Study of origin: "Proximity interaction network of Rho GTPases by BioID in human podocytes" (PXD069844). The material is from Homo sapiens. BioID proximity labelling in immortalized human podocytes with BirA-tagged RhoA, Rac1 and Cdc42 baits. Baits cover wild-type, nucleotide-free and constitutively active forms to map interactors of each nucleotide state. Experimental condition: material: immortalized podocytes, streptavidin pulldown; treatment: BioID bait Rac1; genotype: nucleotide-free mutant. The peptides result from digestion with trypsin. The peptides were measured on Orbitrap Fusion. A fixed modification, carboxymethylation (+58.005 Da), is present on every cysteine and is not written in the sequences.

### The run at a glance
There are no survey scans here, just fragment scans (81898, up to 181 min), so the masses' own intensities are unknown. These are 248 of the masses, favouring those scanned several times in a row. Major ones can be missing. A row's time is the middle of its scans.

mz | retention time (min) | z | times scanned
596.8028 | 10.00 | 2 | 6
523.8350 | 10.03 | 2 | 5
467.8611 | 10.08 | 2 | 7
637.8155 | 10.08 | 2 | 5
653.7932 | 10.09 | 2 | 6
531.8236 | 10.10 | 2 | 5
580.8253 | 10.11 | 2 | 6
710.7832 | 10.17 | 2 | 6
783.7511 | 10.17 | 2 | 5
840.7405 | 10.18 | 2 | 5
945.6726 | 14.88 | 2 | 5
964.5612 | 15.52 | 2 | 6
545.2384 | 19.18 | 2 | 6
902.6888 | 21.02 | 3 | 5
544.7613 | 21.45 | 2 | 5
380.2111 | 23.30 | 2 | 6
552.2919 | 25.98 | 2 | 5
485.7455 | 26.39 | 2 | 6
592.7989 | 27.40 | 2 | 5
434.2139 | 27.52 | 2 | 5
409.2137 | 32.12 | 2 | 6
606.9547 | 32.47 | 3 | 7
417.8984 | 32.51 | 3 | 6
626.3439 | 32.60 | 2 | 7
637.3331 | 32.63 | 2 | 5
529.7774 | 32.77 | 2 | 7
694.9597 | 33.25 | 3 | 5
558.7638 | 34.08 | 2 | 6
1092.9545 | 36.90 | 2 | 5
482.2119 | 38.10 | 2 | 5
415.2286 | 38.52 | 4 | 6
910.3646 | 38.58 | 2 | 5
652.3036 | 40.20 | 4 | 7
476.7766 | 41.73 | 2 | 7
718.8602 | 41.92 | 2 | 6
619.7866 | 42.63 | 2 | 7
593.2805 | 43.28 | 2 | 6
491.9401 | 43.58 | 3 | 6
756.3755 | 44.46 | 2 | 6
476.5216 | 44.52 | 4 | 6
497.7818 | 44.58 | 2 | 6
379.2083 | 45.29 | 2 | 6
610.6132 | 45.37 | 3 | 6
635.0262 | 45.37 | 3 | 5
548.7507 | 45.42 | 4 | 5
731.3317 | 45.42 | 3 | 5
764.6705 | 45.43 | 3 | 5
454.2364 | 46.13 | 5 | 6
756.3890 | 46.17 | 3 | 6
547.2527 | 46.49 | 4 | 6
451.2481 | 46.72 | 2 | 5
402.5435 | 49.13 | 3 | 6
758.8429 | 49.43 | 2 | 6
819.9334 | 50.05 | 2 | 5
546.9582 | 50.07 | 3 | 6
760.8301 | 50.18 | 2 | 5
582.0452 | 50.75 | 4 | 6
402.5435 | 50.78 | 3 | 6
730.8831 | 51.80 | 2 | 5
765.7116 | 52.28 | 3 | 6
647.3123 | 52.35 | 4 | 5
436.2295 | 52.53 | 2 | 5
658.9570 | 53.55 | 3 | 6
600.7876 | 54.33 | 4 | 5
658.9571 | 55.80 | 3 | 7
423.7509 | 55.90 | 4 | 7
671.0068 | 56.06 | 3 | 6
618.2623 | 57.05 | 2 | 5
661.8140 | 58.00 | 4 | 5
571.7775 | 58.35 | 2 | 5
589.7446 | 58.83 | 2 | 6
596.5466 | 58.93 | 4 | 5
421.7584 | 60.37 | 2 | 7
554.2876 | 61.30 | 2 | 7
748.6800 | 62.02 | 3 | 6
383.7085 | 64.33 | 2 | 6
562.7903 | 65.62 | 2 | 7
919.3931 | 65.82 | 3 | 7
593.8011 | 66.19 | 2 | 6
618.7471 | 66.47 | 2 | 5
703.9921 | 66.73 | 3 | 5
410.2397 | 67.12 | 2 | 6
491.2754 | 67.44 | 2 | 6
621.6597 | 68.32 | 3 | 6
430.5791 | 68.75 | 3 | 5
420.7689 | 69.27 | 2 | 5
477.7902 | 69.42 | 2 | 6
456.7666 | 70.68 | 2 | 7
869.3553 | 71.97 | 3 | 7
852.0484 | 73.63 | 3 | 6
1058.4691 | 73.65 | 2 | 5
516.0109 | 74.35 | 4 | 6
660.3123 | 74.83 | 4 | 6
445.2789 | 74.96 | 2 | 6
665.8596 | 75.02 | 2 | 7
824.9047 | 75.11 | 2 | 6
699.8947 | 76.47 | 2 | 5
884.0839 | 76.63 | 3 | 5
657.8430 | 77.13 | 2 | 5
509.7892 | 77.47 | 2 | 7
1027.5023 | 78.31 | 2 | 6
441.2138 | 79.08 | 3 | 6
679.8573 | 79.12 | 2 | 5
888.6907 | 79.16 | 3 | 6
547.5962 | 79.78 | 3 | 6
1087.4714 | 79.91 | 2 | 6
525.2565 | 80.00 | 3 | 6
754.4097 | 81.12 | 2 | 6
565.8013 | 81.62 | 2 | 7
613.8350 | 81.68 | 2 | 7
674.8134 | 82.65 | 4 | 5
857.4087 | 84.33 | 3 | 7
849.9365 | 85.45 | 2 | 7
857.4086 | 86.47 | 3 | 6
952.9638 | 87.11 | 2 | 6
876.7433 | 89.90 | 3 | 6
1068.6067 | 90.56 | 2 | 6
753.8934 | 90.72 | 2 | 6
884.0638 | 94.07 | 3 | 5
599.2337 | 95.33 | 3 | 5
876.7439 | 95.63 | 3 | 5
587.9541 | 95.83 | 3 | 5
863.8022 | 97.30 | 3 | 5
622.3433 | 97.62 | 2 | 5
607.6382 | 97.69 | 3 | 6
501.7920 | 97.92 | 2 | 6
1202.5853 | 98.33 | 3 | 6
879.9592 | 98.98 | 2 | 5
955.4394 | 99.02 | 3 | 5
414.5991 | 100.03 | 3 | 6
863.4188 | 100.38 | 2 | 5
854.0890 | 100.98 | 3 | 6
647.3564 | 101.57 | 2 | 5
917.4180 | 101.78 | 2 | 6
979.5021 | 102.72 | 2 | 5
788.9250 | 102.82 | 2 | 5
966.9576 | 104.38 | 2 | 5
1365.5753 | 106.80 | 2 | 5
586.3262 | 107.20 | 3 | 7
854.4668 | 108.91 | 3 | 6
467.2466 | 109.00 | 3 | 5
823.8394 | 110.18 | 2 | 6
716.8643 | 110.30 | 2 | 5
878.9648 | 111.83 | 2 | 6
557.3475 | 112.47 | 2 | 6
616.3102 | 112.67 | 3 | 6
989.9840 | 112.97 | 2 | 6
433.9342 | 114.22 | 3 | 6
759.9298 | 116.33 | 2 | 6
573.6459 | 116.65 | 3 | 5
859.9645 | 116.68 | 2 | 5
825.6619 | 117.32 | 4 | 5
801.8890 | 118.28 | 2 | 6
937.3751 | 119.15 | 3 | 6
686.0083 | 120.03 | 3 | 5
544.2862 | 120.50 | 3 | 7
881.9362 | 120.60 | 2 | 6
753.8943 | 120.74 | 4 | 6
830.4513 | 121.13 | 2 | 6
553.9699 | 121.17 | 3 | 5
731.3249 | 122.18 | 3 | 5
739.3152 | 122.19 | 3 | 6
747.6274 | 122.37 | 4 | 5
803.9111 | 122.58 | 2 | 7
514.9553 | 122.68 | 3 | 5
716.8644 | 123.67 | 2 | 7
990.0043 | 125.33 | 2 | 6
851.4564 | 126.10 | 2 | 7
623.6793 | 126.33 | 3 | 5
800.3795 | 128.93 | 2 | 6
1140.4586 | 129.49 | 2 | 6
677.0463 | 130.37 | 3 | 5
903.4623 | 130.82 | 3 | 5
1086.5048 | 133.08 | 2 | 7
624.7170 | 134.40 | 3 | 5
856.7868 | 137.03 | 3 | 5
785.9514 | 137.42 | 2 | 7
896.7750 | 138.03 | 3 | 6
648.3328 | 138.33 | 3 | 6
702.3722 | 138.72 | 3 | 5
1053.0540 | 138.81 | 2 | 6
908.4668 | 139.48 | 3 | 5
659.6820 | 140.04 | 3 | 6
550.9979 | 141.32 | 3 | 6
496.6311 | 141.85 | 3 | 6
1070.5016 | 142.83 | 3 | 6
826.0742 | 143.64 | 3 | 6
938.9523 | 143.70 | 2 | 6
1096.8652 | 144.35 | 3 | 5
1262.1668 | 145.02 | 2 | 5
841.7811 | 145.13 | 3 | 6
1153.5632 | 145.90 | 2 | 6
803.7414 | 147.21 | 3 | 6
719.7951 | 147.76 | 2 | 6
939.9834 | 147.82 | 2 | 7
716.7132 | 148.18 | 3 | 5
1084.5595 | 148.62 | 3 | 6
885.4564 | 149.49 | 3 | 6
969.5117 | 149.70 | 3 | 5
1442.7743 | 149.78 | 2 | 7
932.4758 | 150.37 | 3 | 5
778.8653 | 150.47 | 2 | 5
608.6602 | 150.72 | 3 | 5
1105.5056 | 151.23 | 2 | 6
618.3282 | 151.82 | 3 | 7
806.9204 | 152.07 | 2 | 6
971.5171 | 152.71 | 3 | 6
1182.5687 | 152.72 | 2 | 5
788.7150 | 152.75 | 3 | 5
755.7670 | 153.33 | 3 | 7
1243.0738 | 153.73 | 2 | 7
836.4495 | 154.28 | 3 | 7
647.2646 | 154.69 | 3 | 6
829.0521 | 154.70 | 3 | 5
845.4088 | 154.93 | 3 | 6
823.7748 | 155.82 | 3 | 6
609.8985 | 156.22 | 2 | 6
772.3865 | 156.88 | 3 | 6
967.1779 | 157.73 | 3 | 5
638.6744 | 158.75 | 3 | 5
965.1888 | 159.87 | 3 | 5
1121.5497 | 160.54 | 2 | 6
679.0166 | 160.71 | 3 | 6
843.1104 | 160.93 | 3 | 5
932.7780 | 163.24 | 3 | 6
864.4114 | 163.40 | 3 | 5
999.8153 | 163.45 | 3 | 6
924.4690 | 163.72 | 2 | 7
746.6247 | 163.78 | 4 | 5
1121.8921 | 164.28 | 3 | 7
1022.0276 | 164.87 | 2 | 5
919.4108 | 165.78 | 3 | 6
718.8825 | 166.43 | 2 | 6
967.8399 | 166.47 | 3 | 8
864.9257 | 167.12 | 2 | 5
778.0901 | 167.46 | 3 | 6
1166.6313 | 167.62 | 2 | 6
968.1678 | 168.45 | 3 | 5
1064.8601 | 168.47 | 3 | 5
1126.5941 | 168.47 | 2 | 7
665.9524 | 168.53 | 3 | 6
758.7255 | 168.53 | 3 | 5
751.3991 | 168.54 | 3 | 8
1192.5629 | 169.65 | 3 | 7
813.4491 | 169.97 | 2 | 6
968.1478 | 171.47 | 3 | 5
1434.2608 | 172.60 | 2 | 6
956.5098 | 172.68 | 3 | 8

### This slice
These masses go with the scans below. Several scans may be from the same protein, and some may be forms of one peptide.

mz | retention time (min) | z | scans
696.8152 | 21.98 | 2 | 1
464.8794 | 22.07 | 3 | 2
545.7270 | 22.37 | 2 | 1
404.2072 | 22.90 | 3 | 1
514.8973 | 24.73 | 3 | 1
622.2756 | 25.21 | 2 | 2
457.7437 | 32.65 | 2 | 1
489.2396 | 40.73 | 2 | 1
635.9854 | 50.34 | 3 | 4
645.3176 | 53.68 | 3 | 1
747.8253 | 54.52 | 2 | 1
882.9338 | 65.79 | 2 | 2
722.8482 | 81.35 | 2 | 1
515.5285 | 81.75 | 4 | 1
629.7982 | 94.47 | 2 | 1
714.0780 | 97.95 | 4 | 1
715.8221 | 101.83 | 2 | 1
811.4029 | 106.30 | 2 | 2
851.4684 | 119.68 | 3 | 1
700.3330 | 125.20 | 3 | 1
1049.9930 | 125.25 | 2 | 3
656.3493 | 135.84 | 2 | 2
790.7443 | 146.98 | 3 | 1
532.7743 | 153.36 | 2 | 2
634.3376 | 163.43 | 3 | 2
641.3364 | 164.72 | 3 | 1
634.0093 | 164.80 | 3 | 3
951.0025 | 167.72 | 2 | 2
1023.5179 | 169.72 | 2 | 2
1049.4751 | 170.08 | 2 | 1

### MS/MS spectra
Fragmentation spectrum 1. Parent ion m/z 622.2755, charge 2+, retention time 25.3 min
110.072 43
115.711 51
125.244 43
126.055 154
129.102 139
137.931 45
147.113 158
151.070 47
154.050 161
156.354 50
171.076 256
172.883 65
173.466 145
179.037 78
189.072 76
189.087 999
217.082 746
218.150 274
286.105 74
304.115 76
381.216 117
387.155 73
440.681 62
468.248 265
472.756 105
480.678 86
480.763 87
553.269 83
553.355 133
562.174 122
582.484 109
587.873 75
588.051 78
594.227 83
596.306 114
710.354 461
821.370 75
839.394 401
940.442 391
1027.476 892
Peak labels:
147.113,y1 +K
218.150,y2 +A
381.216,y3 +Y
468.248,y4 +S
596.306,y5 +Q
710.354,y6 +N
839.394,y7 +E
940.442,y8 +T
1027.476,y9 +S
217.082,b2 +SE
304.115,b3 +S
129.102,y1-H2O
286.105,b3-H2O
387.155,b4-H2O
189.087,a2
Peptide: SESTENQSYAK
Conf.: 99%
Next best: none in contention
Source protein: Erbin (ERBIN, Q96RT1)

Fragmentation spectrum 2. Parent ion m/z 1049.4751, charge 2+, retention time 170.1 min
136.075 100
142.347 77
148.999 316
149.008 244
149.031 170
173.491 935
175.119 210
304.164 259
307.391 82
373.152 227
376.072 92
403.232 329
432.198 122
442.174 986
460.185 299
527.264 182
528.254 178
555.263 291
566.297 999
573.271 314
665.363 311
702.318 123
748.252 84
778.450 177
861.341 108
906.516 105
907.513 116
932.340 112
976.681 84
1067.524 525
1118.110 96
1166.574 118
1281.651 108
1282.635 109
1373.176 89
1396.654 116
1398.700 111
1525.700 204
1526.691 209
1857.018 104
Peak labels:
175.119,y1 +R
304.164,y2 +E
403.232,y3 +V
566.297,y4 +Y
665.363,y5 +V
778.450,y6 +L
906.516,y7 +Q
1067.524,y8 +C
1396.654,y11 +DDV
1525.700,y12 +E
373.152,b3 +(pyro)-QFN
460.185,b4 +S
573.271,b5 +I
702.318,b6 +E
442.174,b4-H2O
555.263,b5-H2O
136.075,Y immonium
907.513,y7+i
1526.691,y12+i
Peptide: (pyro)-QFNSIEDDVCQLVYVER
Conf.: 99%
Next best: none in contention
Source protein: BRCA1-associated protein (BRAP, Q7Z569)

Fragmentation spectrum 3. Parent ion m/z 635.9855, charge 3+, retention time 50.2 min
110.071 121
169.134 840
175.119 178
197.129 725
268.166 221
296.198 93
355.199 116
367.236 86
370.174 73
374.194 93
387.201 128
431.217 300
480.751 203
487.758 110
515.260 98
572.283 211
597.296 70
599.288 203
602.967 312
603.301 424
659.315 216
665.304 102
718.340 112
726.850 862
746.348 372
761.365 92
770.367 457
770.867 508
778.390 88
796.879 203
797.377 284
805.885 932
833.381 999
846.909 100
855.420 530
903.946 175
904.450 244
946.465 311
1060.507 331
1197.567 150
Peak labels:
175.119,y1 +R
387.201,y3 +PD
515.260,y5 +GA
572.283,y6 +G
659.315,y7 +S
746.348,y8 +S
833.381,y9 +S
946.465,y10 +I
1060.507,y11 +N
1197.567,y12 +H
599.288,y12^2
726.850,y15^2 +PSA
770.367,y16^2 +S
805.885,y17^2 +A
855.420,y18^2 +V
903.946,y19^2 +P
602.967,y19^3
197.129,b2 +VP
296.198,b3 +V
367.236,b4 +A
480.751,b10^2
370.174,y3-NH3
718.340,y15-NH3^2
761.365,y16-H2O^2
796.879,y17-H2O^2
797.377,y17-NH3^2
846.909,y18-NH3^2
169.134,a2
268.166,int(PVA)
355.199,int(PVAS)
110.071,H immonium
603.301,y19^3+i
770.867,y16^2+i
904.450,y19^2+i
Peptide: VPVASPSAHNISSSGGAPDR
Conf.: 99%
Next best: none in contention
Source protein: Serine/threonine-protein kinase MARK2 (MARK2, Q7KZI7)

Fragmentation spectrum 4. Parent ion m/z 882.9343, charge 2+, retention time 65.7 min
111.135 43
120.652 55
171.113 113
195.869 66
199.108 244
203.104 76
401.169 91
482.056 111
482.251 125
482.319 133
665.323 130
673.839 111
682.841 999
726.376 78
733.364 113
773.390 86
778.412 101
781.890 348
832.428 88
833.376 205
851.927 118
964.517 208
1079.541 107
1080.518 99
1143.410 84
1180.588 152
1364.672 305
Peak labels:
665.323,y6
778.412,y7 +L
964.517,y9 +SV
1079.541,y10 +N(deam)
1180.588,y11 +T
1364.672,y13 +PS
682.841,y13^2
733.364,y14^2 +T
781.890,y15^2 +P
203.104,b2 +TT
673.839,y13-H2O^2
171.113,int(TP-CO)
199.108,int(TP)
401.169,int(PSTN(deam))
Peptide: TTPTPSTN(deam)SVLSTSTNR
Conf.: 99%
Next best: none in contention
Source protein: Serine/threonine-protein kinase MARK2 (MARK2, Q7KZI7)

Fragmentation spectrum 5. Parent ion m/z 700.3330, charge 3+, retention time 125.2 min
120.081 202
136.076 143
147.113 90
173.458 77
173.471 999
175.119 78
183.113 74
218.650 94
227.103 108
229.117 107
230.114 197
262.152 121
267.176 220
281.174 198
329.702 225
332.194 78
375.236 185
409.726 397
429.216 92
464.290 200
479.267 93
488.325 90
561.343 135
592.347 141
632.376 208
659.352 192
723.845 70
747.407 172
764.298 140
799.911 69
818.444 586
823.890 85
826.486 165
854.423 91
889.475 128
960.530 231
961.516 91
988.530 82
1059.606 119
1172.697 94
Peak labels:
147.113,y1 +K
332.194,y3 +QG
479.267,y4 +F
592.347,y5 +L
818.444,y7 +PE
409.726,y7^2
889.475,y8 +A
960.530,y9 +A
659.352,y12^2 +PPY
229.117,b2 +LD
764.298,b7-H2O
429.216,int(PPYA)
120.081,F immonium
136.076,Y immonium
Peptide: LDTFCGSPPYAAPELFQGK
Conf.: 99%
Next best: none in contention
Source protein: Serine/threonine-protein kinase MARK2 (MARK2, Q7KZI7) (or a close relative)

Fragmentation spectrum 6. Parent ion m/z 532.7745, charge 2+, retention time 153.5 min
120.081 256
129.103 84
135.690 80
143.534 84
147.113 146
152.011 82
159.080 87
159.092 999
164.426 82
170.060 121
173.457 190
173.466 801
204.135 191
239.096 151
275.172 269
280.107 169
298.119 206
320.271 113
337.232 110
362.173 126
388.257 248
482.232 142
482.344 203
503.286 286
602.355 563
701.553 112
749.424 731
Peak labels:
147.113,y1 +K
204.135,y2 +G
275.172,y3 +A
388.257,y4 +L
503.286,y5 +D
602.355,y6 +V
749.424,y7 +F
129.103,y1-H2O
298.119,b2-H2O
362.173,int(FVD)
120.081,F immonium
159.092,W immonium
Peptide: (ac)-SWFVDLAGK
Conf.: 99%
Next best: none in contention
Source protein: Golgin subfamily A member 5 (GOLGA5, Q8TBA6)

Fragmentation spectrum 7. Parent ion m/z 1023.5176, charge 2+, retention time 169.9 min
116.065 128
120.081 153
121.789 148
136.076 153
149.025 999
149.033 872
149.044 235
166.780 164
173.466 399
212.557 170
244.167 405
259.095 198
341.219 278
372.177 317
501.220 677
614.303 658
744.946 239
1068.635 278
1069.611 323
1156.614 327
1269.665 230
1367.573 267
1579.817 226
Peak labels:
244.167,y2 +PK
1269.665,y11
372.177,b3 +(fo)-TLE
501.220,b4 +E
614.303,b5 +L
136.076,Y immonium
Peptide: (fo)-TLEELYLDANQIEELPK
Conf.: 40%
Next best: none in contention
Source protein: Erbin (ERBIN, Q96RT1) (or a close relative), if the peptide is right

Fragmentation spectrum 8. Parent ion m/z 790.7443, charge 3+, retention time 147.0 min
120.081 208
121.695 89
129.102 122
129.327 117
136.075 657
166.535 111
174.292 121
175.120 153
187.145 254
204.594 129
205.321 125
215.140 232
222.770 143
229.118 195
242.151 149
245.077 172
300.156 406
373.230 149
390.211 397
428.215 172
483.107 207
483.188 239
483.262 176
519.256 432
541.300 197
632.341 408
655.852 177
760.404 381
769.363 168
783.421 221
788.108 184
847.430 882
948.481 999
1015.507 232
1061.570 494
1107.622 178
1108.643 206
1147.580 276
Peak labels:
175.120,y1 +R
390.211,y3 +SQ
519.256,y4 +E
632.341,y5 +L
760.404,y6 +Q
847.430,y7 +S
948.481,y8 +T
1061.570,y9 +L
229.118,b2 +ID
300.156,b3 +A
541.300,b5 +LQ
783.421,b7 +LE
1015.507,b9-H2O
187.145,int(LT-CO)
215.140,int(LT)
242.151,int(LQ)
428.215,int(DALQ)
136.075,Y immonium
Peptide: IDALQLEYSYLLTSQLESQR
Conf.: 99%
Next best: none in contention
Source protein: BRCA1-associated protein (BRAP, Q7Z569)

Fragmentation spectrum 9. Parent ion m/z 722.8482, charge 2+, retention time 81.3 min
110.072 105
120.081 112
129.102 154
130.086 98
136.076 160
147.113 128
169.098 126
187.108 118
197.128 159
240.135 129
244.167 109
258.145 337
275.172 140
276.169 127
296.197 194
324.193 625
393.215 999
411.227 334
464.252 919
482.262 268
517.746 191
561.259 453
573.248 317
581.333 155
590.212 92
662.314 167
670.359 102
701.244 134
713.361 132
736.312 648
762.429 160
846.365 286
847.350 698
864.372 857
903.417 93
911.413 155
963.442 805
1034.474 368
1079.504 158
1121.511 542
Peak labels:
147.113,y1 +K
275.172,y2 +Q
573.248,y4 +CH
736.312,y5 +Y
864.372,y6 +Q
963.442,y7 +V
1034.474,y8 +A
517.746,y8^2
1121.511,y9 +S
561.259,y9^2
324.193,b3 +(pyro)-QIV
411.227,b4 +S
482.262,b5 +A
581.333,b6 +V
129.102,y1-H2O
130.086,y1-NH3
258.145,y2-NH3
847.350,y6-NH3
393.215,b4-H2O
464.252,b5-H2O
197.128,a2
296.197,a3
169.098,int(VS-H2O)
187.108,int(VS)
110.072,H immonium
136.076,Y immonium
Peptide: (pyro)-QIVSAVQYCHQK
Conf.: 99%
Next best: none in contention
Source protein: Serine/threonine-protein kinase MARK2 (MARK2, Q7KZI7) (or a close relative)

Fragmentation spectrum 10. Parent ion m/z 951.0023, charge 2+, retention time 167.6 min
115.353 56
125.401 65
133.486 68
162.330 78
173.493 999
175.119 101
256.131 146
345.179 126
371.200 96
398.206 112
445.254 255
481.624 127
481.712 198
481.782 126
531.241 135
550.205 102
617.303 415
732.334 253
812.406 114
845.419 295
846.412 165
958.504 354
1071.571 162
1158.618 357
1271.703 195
Peak labels:
175.119,y1 +R
445.254,y5
617.303,y7 +GD
732.334,y8 +N(deam)
845.419,y9 +L
958.504,y10 +L
1071.571,y11 +L
1158.618,y12 +S
1271.703,y13 +I
345.179,b4
531.241,b6 +AD
371.200,y4-NH3
256.131,b3-H2O
398.206,b5-H2O
812.406,b9-H2O
Peptide: SSVAADVISLLLN(deam)GDGGVGR
Conf.: 99%
Next best: none in contention
Source protein: Thrombomodulin (THBD, P07204)

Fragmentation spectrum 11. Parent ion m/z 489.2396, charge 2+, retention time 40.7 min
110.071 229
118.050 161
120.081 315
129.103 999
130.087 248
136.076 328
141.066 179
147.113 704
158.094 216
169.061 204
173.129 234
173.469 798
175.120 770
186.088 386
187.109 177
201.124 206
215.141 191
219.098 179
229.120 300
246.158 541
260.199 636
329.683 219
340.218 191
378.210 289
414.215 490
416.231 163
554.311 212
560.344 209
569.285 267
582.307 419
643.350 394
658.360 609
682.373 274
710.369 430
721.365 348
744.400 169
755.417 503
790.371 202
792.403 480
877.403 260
Peak labels:
147.113,y1 +K
260.199,y2 +I
560.344,y5 +NSV
721.365,y6 +C
792.403,y7 +A
186.088,b2 +AN
129.103,y1-H2O
130.087,y1-NH3
215.141,y4-NH3^2
169.061,b2-NH3
158.094,a2
Peptide: ANACNSVIK
Conf.: 99%
Next best: none in contention
Source protein: Sarcoplasmic/endoplasmic reticulum calcium ATPase 2 (ATP2A2, P16615)

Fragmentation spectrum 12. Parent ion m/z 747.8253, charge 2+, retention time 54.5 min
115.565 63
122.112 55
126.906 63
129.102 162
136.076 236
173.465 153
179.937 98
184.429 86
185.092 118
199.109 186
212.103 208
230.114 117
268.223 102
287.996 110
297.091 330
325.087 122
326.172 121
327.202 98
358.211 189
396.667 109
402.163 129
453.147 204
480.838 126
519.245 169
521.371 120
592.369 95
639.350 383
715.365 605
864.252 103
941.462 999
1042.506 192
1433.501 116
Peak labels:
519.245,y4
715.365,y6 +PV
941.462,y8 +PE
1042.506,y9 +T
325.087,b2 +YC
453.147,b3 +Q
129.102,y1-H2O
297.091,a2
199.109,int(TP)
212.103,int(QT-H2O)
230.114,int(QT)
326.172,int(EPV)
136.076,Y immonium
Peptide: YCQTPEPVEENK
Conf.: 90%
Next best: none in contention
Source protein: BRCA1-associated protein (BRAP, Q7Z569)

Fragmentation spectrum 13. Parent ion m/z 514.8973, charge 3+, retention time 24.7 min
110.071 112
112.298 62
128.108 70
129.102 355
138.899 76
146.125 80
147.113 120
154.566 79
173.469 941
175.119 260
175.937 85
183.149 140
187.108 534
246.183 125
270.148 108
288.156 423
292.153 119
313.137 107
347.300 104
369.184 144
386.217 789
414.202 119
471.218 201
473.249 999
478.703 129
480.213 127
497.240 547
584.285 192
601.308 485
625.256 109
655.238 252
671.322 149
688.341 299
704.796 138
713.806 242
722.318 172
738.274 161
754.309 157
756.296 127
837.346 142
Peak labels:
175.119,y1 +R
386.217,y3 +PN
473.249,y4 +S
601.308,y5 +Q
688.341,y6 +S
722.318,y13^2
625.256,b6
313.137,b6^2
754.309,b7 +E
369.184,y3-NH3
584.285,y5-NH3
292.153,y5-H2O^2
671.322,y6-NH3
713.806,y13-NH3^2
837.346,b8-H2O
187.108,a2
110.071,H immonium
Peptide: VN(deam)GHSEETSQSPNR
Conf.: 95%
Next best: none in contention
Source protein: Erbin (ERBIN, Q96RT1)

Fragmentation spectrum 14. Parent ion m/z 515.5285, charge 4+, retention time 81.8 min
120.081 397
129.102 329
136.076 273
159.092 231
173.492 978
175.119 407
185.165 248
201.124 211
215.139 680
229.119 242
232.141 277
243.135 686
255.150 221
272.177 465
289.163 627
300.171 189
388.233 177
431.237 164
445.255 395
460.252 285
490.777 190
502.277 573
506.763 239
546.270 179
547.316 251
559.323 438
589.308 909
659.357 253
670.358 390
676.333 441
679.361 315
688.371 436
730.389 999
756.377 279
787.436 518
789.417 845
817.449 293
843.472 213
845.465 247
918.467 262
Peak labels:
175.119,y1 +R
232.141,y2 +G
289.163,y3 +G
388.233,y4 +V
445.255,y5 +G
502.277,y6 +G
589.308,y7 +S
789.417,y9 +SI
679.361,b12^2
120.081,b2-NH3^2
670.358,b12-H2O^2
Peptide: VRVEKDPELGFSISGGVGGR
Conf.: 90%
Next best: none in contention
Source protein: Erbin (ERBIN, Q96RT1)

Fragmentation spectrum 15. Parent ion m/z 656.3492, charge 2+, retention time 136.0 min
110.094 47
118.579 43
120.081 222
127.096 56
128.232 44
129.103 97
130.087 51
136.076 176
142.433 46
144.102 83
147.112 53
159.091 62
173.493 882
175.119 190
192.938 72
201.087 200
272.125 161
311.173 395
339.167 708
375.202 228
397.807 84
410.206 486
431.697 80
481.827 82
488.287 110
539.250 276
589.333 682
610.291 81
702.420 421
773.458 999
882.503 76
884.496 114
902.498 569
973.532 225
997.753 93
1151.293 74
Peak labels:
175.119,y1 +R
375.202,y3 +AE
488.287,y4 +L
589.333,y5 +T
702.420,y6 +I
773.458,y7 +A
902.498,y8 +E
973.532,y9 +A
339.167,b3 +(pyro)-QNL
410.206,b4 +A
539.250,b5 +E
610.291,b6 +A
884.496,y8-H2O
311.173,a3
201.087,int(AE)
272.125,int(AEA)
Peptide: (pyro)-QNLAEAITLAER
Conf.: 99%
Next best: none in contention
Source protein: Golgin subfamily A member 5 (GOLGA5, Q8TBA6)

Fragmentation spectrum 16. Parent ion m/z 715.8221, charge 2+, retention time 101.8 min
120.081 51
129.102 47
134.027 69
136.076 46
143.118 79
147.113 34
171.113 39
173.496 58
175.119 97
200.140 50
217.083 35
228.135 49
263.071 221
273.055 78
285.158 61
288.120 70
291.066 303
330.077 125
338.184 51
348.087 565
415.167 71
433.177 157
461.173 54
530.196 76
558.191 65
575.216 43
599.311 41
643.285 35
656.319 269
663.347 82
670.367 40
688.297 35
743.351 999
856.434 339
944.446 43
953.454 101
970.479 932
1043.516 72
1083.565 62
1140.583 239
Peak labels:
175.119,y1 +R
338.184,y2 +Y
656.319,y5 +GNF
743.351,y6 +S
856.434,y7 +I
970.479,y8 +N
1083.565,y9 +I
1140.583,y10 +G
291.066,b2 +CE
348.087,b3 +G
461.173,b4 +I
575.216,b5 +N
688.297,b6 +I
953.454,y8-NH3
273.055,b2-H2O
330.077,b3-H2O
558.191,b5-NH3
134.027,a1
263.071,a2
433.177,a4
143.118,int(GI-CO)
171.113,int(GI)
200.140,int(IN-CO)
228.135,int(IN)
285.158,int(GIN)
120.081,F immonium
136.076,Y immonium
Peptide: CEGINISGNFYR
Conf.: 99%
Next best: none in contention
Source protein: Large ribosomal subunit protein uL13 (RPL13A, P40429)

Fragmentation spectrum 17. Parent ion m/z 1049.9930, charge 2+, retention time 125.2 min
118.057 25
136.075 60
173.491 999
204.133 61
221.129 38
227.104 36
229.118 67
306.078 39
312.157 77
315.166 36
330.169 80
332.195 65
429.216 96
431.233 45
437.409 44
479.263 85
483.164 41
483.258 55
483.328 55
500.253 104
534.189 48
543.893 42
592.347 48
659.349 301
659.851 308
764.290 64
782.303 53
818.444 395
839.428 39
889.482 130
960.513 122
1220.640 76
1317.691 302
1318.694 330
The same neutral mass as scan 5, in a different charge state and at about the same time. Recurring here: scan 5's b2, y3, y4, y5, y7, y8, y9 and y12^2.
Peak labels:
204.133,y2 +GK
332.195,y3 +Q
479.263,y4 +F
592.347,y5 +L
818.444,y7 +PE
889.482,y8 +A
960.513,y9 +A
1220.640,y11 +PY
1317.691,y12 +P
659.349,y12^2
229.118,b2 +LD
330.169,b3 +T
782.303,b7
315.166,y3-NH3
312.157,b3-H2O
764.290,b7-H2O
227.104,int(PE)
306.078,int(CGS)
429.216,int(PPYA)
500.253,int(PPYAA)
136.075,Y immonium
659.851,y12^2+i
1318.694,y12+i
Peptide: LDTFCGSPPYAAPELFQGK
Conf.: 99%
Next best: none in contention
Source protein: Serine/threonine-protein kinase MARK2 (MARK2, Q7KZI7) (or a close relative)

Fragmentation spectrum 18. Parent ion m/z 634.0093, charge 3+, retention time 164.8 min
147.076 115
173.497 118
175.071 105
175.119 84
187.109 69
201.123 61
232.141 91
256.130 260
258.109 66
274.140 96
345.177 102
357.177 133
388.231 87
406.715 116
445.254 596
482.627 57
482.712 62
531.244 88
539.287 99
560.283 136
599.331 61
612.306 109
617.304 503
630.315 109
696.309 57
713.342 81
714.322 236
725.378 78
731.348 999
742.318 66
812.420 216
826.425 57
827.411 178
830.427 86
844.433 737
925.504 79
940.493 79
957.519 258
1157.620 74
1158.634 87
Compared with scan 10, this peptide measures about 0.98 Da lighter. Recurring here: scan 10's b4, b6, y1, y5 and y7. Moved by the same mass: that scan's y8 to 731.348, y9 to 844.433, y10 to 957.519, y12 to 1157.620.
Peak labels:
175.119,y1 +R
232.141,y2 +G
388.231,y4 +GV
445.254,y5 +G
560.283,y6 +D
617.304,y7 +G
731.348,y8 +N
844.433,y9 +L
957.519,y10 +L
1157.620,y12 +SL
175.071,b2 +SS
274.140,b3 +V
345.177,b4 +A
531.244,b6 +AD
630.315,b7 +V
830.427,b9 +IS
713.342,y8-H2O
714.322,y8-NH3
826.425,y9-H2O
827.411,y9-NH3
940.493,y10-NH3
256.130,b3-H2O
612.306,b7-H2O
725.378,b8-H2O
812.420,b9-H2O
925.504,b10-H2O
147.076,a2
187.109,int(SV)
201.123,int(IS)
258.109,int(AAD)
357.177,int(VAAD)
1158.634,y12+i
Peptide: SSVAADVISLLLNGDGGVGR
Conf.: 99%
Next best: none in contention
Source protein: Thrombomodulin (THBD, P07204)

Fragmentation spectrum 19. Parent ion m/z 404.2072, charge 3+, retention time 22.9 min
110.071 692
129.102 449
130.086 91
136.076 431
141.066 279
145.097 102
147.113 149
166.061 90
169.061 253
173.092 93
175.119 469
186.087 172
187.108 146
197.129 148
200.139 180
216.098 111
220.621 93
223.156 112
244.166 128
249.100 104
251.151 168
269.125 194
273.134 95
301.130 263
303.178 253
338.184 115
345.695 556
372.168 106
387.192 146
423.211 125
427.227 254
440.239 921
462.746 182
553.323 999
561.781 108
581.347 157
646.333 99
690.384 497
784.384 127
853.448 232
Peak labels:
175.119,y1 +R
303.178,y2 +Q
440.239,y3 +H
220.621,y3^2
553.323,y4 +L
690.384,y5 +H
345.695,y5^2
853.448,y6 +Y
427.227,y6^2
462.746,y7^2 +A
186.087,b2 +AN
423.211,y3-NH3
561.781,y9-NH3^2
169.061,b2-NH3
269.125,b3-H2O
145.097,int(TA-CO)
173.092,int(TA)
216.098,int(NT)
223.156,int(HL-CO)
251.151,int(HL)
273.134,int(YH-CO)
301.130,int(YH)
372.168,int(AYH)
110.071,H immonium
136.076,Y immonium
Peptide: ANTAYHLHQR
Conf.: 99%
Next best: none in contention
Source protein: Erbin (ERBIN, Q96RT1)

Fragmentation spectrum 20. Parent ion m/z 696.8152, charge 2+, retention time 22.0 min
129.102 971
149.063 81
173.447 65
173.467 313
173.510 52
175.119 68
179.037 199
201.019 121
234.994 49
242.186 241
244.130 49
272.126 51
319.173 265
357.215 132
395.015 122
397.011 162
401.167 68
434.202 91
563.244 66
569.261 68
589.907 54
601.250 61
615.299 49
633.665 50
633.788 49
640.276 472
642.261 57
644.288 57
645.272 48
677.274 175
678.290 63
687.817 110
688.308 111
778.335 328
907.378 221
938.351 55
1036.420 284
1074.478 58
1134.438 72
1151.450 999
Peak labels:
175.119,y1 +R
319.173,y3 +SG
434.202,y4 +D
563.244,y5 +E
778.335,y7 +TN
907.378,y8 +E
1036.420,y9 +E
1151.450,y10 +D
640.276,y11^2 +K
242.186,b2 +LK
357.215,b3 +D
615.299,b5 +EE
601.250,b11-NH3^2
687.817,parent-H2O^2
688.308,parent-NH3^2
244.130,int(KD)
Peptide: LKDEETNEDSGR
Conf.: 99%
Next best: none in contention
Source protein: Erbin (ERBIN, Q96RT1)

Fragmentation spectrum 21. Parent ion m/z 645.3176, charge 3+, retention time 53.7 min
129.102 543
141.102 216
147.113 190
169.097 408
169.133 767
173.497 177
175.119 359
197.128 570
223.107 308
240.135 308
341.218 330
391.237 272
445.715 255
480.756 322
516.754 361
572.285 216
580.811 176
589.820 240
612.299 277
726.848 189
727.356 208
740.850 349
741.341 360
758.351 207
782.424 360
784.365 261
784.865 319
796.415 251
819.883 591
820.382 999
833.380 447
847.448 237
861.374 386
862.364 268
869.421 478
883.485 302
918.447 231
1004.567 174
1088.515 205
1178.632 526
Peak labels:
175.119,y1 +R
572.285,y6
861.374,y9 +SS(fo)S
1088.515,y11 +NI
740.850,y15^2
784.365,y16^2 +S
819.883,y17^2 +A
869.421,y18^2 +V
612.299,y19^3 +P
197.128,b2 +VP
480.756,b10^2
580.811,b12^2 +IS
169.133,a2
784.865,y16^2+i
820.382,y17^2+i
Peptide: VPVASPSAHNISS(fo)SGGAPDR
Conf.: 40%
Next best: VPVASPSAHNISSS(fo)GGAPDR, probability 40%; VPVASPSAHNIS(fo)SSGGAPDR, probability 10%
Source protein: Serine/threonine-protein kinase MARK2 (MARK2, Q7KZI7)

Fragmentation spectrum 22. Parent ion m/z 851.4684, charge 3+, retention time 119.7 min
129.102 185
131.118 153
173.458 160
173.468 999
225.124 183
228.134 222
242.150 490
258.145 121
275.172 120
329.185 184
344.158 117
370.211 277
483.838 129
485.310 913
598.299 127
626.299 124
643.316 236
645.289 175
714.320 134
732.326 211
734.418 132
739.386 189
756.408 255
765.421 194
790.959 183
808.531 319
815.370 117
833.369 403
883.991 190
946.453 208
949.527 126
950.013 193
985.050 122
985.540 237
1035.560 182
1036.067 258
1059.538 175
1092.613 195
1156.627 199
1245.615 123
Peak labels:
275.172,y2 +QK
485.310,y4 +PL
808.531,y7 +PLI
734.418,y13^2
790.959,y14^2 +L
883.991,y15^2 +W
949.527,y16^2 +M
985.050,y17^2 +A
1035.560,y18^2 +T
242.150,b2 +LQ
370.211,b3 +Q
129.102,y1-H2O
258.145,y2-NH3
225.124,b2-NH3
1036.067,y18^2+i
Peptide: LQQLTAMWLSDNQSKPLIPLQK
Conf.: 99%
Next best: none in contention
Source protein: Erbin (ERBIN, Q96RT1)

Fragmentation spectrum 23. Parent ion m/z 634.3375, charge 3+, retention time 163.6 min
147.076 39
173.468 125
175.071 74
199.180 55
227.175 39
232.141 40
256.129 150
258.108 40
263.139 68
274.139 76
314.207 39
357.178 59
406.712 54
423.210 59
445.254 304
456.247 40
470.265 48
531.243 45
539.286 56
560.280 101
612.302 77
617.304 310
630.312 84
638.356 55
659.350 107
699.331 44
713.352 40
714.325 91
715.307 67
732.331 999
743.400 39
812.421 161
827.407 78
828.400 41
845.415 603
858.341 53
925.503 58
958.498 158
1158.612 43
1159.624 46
Same neutral mass as scan 10, at another charge, but 4 min earlier. Recurring here: that scan's b6, y5, y7, y8, y9, y10 and y12.
Peak labels:
232.141,y2 +GR
445.254,y5 +GGV
560.280,y6 +D
617.304,y7 +G
732.331,y8 +N(deam)
845.415,y9 +L
423.210,y9^2
958.498,y10 +L
1158.612,y12 +SL
175.071,b2 +SS
274.139,b3 +V
531.243,b6 +AAD
630.312,b7 +V
743.400,b8 +I
714.325,y8-H2O
715.307,y8-NH3
827.407,y9-H2O
256.129,b3-H2O
612.302,b7-H2O
812.421,b9-H2O
925.503,b10-H2O
147.076,a2
199.180,int(LL-CO)
227.175,int(LL)
258.108,int(AAD)
314.207,int(ISL)
357.178,int(VAAD)
1159.624,y12+i
Peptide: SSVAADVISLLLN(deam)GDGGVGR
Conf.: 99%
Next best: none in contention
Source protein: Thrombomodulin (THBD, P07204)

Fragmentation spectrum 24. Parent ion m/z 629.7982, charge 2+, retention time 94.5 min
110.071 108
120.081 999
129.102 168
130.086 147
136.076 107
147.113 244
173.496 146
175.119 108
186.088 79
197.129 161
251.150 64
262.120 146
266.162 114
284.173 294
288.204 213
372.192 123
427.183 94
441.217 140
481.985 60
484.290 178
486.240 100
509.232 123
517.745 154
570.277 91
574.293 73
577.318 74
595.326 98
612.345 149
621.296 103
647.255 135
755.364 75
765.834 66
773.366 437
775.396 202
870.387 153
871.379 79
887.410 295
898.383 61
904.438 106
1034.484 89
Peak labels:
147.113,y1 +K
284.173,y2 +H
484.290,y4 +SL
612.345,y5 +Q
773.366,y6 +C
887.410,y7 +N
1034.484,y8 +F
517.745,y8^2
574.293,y9^2 +L
372.192,b3 +(pyro)-QLF
486.240,b4 +N
647.255,b5 +C
129.102,y1-H2O
130.086,y1-NH3
266.162,y2-H2O
595.326,y5-NH3
755.364,y6-H2O
870.387,y7-NH3
509.232,y8-NH3^2
197.129,a2
621.296,parent-NH3^2
251.150,int(LH)
262.120,int(FN)
110.071,H immonium
120.081,F immonium
Peptide: (pyro)-QLFNCQSLHK
Conf.: 99%
Next best: none in contention
Source protein: Erbin (ERBIN, Q96RT1)

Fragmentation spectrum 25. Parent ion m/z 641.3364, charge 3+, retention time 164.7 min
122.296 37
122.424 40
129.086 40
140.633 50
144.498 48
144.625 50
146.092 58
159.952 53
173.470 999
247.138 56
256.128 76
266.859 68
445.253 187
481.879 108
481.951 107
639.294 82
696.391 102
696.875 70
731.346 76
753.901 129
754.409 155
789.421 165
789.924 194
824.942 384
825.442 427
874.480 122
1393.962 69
Peak labels:
445.253,y5
639.294,y7 +GD(na)
696.391,y14^2
753.901,y15^2 +D
789.421,y16^2 +A
824.942,y17^2 +A
874.480,y18^2 +V
256.128,b3-H2O
754.409,y15^2+i
789.924,y16^2+i
825.442,y17^2+i
Peptide: SSVAADVISLLLNGDGGVGR plus a sodium ion in place of a proton (+21.982 Da), site not determined
Conf.: 40%
Next best: none in contention
Source protein: Thrombomodulin (THBD, P07204), if the peptide is right

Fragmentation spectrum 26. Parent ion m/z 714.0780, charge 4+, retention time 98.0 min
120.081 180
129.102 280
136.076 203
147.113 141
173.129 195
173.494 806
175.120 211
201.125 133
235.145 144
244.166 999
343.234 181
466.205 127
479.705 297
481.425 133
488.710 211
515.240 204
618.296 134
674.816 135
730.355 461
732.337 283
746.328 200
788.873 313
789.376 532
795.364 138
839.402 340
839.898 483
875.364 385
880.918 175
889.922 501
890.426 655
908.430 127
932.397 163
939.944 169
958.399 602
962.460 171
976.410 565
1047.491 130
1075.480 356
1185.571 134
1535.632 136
Peak labels:
147.113,y1 +K
244.166,y2 +P
343.234,y3 +V
1185.571,y10
674.816,y11^2 +Y
732.337,y12^2 +D
788.873,y13^2 +L
839.402,y14^2 +T
889.922,y15^2 +T
789.376,y20^3
746.328,b6
875.364,b7 +E
976.410,b8 +T
488.710,b8^2
1075.480,b9 +V
129.102,y1-H2O
880.918,y15-H2O^2
958.399,b8-H2O
479.705,b8-H2O^2
1047.491,a9
173.129,int(TV-CO)
201.125,int(TV)
136.076,Y immonium
839.898,y14^2+i
890.426,y15^2+i
Peptide: CLRGEEETVTTLDYSHCSLEQVPK
Conf.: 99%
Next best: none in contention
Source protein: Erbin (ERBIN, Q96RT1)

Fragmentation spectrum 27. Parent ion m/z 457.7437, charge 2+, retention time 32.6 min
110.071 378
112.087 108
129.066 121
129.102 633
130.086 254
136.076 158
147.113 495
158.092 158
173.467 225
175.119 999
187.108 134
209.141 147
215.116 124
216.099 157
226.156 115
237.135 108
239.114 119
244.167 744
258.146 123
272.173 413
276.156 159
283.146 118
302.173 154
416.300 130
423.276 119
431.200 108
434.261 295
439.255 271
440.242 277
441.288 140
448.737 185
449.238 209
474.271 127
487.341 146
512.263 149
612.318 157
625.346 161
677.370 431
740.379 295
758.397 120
Peak labels: no assignments
Peptide: not identified

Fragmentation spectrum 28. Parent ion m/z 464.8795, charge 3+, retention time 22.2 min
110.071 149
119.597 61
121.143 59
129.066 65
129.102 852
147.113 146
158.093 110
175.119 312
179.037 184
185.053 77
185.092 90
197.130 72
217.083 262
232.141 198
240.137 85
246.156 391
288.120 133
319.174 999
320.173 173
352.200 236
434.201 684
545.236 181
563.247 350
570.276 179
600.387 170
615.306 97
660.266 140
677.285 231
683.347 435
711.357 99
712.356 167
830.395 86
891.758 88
Same neutral mass as scan 20, in a different charge state and at about the same time. The peaks in common include that scan's b5, y1, y3, y4 and y5.
Peak labels:
175.119,y1 +R
232.141,y2 +G
319.174,y3 +S
434.201,y4 +D
563.247,y5 +E
677.285,y6 +N
615.306,b5
830.395,b7 +TN
158.093,y1-NH3
545.236,y5-H2O
660.266,y6-NH3
Peptide: LKDEETNEDSGR
Conf.: 98%
Next best: none in contention
Source protein: Erbin (ERBIN, Q96RT1)

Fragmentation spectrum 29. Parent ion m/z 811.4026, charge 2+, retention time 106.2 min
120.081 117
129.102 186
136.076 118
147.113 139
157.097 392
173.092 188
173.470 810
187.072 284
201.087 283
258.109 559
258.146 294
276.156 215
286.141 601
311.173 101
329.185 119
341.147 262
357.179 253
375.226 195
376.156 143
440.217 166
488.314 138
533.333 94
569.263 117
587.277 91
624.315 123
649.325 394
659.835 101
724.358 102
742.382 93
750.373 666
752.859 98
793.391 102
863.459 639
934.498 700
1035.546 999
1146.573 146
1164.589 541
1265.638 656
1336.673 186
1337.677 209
Peak labels:
147.113,y1 +K
276.156,y2 +E
375.226,y3 +V
488.314,y4 +L
649.325,y5 +C
750.373,y6 +T
863.459,y7 +L
934.498,y8 +A
1035.546,y9 +T
1164.589,y10 +E
1265.638,y11 +T
1336.673,y12 +A
157.097,b2 +VG
286.141,b3 +E
357.179,b4 +A
587.277,b6 +TE
1146.573,y10-H2O
624.315,y11-H2O^2
659.835,y12-H2O^2
724.358,y13-H2O^2
752.859,y14-H2O^2
440.217,b5-H2O
569.263,b6-H2O
129.102,a2
258.146,a3
329.185,a4
173.092,int(AT)
187.072,int(GE)
201.087,int(EA)
258.109,int(GEA)
376.156,int(LTC)
1337.677,y12+i
Peptide: VGEATETALTCLVEK
Conf.: 99%
Next best: none in contention
Source protein: Sarcoplasmic/endoplasmic reticulum calcium ATPase 2 (ATP2A2, P16615) (or a close relative)

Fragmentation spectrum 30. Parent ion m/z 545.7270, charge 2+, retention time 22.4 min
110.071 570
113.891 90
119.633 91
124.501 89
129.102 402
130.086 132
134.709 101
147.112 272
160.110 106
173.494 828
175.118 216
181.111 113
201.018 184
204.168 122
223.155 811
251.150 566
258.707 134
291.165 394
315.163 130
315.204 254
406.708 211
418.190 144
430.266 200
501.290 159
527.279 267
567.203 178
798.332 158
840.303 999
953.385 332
Peak labels:
147.112,y1 +K
291.165,y3 +SG
567.203,y5 +CD
840.303,y8 +GTD
953.385,y9 +I
251.150,b2 +HI
129.102,y1-H2O
130.086,y1-NH3
223.155,a2
110.071,H immonium
Peptide: HIGTDCDSGK
Conf.: 99%
Next best: none in contention
Source protein: Thrombomodulin (THBD, P07204)

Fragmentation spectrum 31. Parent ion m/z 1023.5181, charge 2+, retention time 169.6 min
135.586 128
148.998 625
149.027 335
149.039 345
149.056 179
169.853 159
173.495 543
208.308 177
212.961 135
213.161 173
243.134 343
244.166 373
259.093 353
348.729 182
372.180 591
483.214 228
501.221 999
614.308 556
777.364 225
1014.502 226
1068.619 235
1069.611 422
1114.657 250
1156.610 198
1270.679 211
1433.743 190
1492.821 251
Peak labels:
244.166,y2 +PK
243.134,b2 +(fo)-TL
372.180,b3 +E
501.221,b4 +E
614.308,b5 +L
777.364,b6 +Y
483.214,b4-H2O
1014.502,parent-H2O^2
259.093,int(EE)
Peptide: (fo)-TLEELYLDANQIEELPK
Conf.: 40%
Next best: none in contention
Source protein: Erbin (ERBIN, Q96RT1) (or a close relative), if the peptide is right

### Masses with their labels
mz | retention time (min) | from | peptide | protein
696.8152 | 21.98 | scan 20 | LKDEETNEDSGR | ERBIN
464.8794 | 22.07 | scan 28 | LKDEETNEDSGR | ERBIN
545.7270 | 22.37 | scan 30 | HIGTDCDSGK | THBD
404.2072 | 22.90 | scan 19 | ANTAYHLHQR | ERBIN
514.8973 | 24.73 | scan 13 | VN(deam)GHSEETSQSPNR | ERBIN
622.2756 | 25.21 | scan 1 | SESTENQSYAK | ERBIN
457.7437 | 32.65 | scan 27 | not assigned | -
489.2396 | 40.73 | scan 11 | ANACNSVIK | ATP2A2
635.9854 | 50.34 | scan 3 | VPVASPSAHNISSSGGAPDR | MARK2
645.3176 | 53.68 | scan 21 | VPVASPSAHNISS(fo)SGGAPDR (site uncertain) | MARK2
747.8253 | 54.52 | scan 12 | YCQTPEPVEENK | BRAP
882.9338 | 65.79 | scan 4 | TTPTPSTN(deam)SVLSTSTNR | MARK2
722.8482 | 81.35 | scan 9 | (pyro)-QIVSAVQYCHQK | MARK2 (or a close relative)
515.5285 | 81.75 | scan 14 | VRVEKDPELGFSISGGVGGR | ERBIN
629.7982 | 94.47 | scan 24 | (pyro)-QLFNCQSLHK | ERBIN
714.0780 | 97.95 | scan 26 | CLRGEEETVTTLDYSHCSLEQVPK | ERBIN
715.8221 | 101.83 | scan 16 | CEGINISGNFYR | RPL13A
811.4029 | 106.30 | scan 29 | VGEATETALTCLVEK | ATP2A2 (or a close relative)
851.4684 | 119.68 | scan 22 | LQQLTAMWLSDNQSKPLIPLQK | ERBIN
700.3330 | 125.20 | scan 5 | LDTFCGSPPYAAPELFQGK | MARK2 (or a close relative)
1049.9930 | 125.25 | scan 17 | LDTFCGSPPYAAPELFQGK | MARK2 (or a close relative)
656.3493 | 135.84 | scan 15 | (pyro)-QNLAEAITLAER | GOLGA5
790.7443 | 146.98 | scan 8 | IDALQLEYSYLLTSQLESQR | BRAP
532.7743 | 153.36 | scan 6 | (ac)-SWFVDLAGK | GOLGA5
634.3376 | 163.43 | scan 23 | SSVAADVISLLLN(deam)GDGGVGR | THBD
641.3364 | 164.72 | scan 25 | SSVAADVISLLLNGDGGVGR + a sodium ion in place of a proton (+21.982 Da) (site open) (only a guess) | THBD, if the peptide is right
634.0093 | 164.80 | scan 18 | SSVAADVISLLLNGDGGVGR | THBD
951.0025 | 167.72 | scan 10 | SSVAADVISLLLN(deam)GDGGVGR | THBD
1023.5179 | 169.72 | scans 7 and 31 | (fo)-TLEELYLDANQIEELPK (only a guess) | ERBIN (or a close relative), if the peptide is right
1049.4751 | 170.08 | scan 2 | (pyro)-QFNSIEDDVCQLVYVER | BRAP

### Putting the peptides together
- Scans 1, 13, 14, 19, 20, 22, 24, 26 and 28: 8 peptides of Erbin (ERBIN, Q96RT1). These scans cover residues 16-39, 64-73, 390-411, 505-516, 822-835, 1013-1023, 1038-1047 and 1324-1343 of its 1412 residues. Scans 7 and 31 may belong here too.
- Scans 2, 8 and 12: 3 peptides of BRCA1-associated protein (BRAP, Q7Z569). These scans cover residues 225-241, 305-316 and 401-420 of its 592 residues.
- Scans 3, 4, 5, 9, 17 and 21: 4 peptides of Serine/threonine-protein kinase MARK2 (MARK2, Q7KZI7). These scans cover residues 158-169, 206-224, 466-482 and 565-584 of its 788 residues. 2 of the peptides could also come from a close relative.
- Scans 6 and 15: 2 peptides of Golgin subfamily A member 5 (GOLGA5, Q8TBA6). These scans cover residues 2-10 and 387-398 of its 731 residues.
- Scans 10, 18, 23 and 30: 2 peptides of Thrombomodulin (THBD, P07204). These scans cover residues 64-83 and 475-484 of its 575 residues. Scan 25 may belong here too.
- Scans 11 and 29: 2 peptides of Sarcoplasmic/endoplasmic reticulum calcium ATPase 2 (ATP2A2, P16615). These scans cover residues 437-451 and 468-476 of its 1042 residues. 1 of the peptides could also come from a close relative.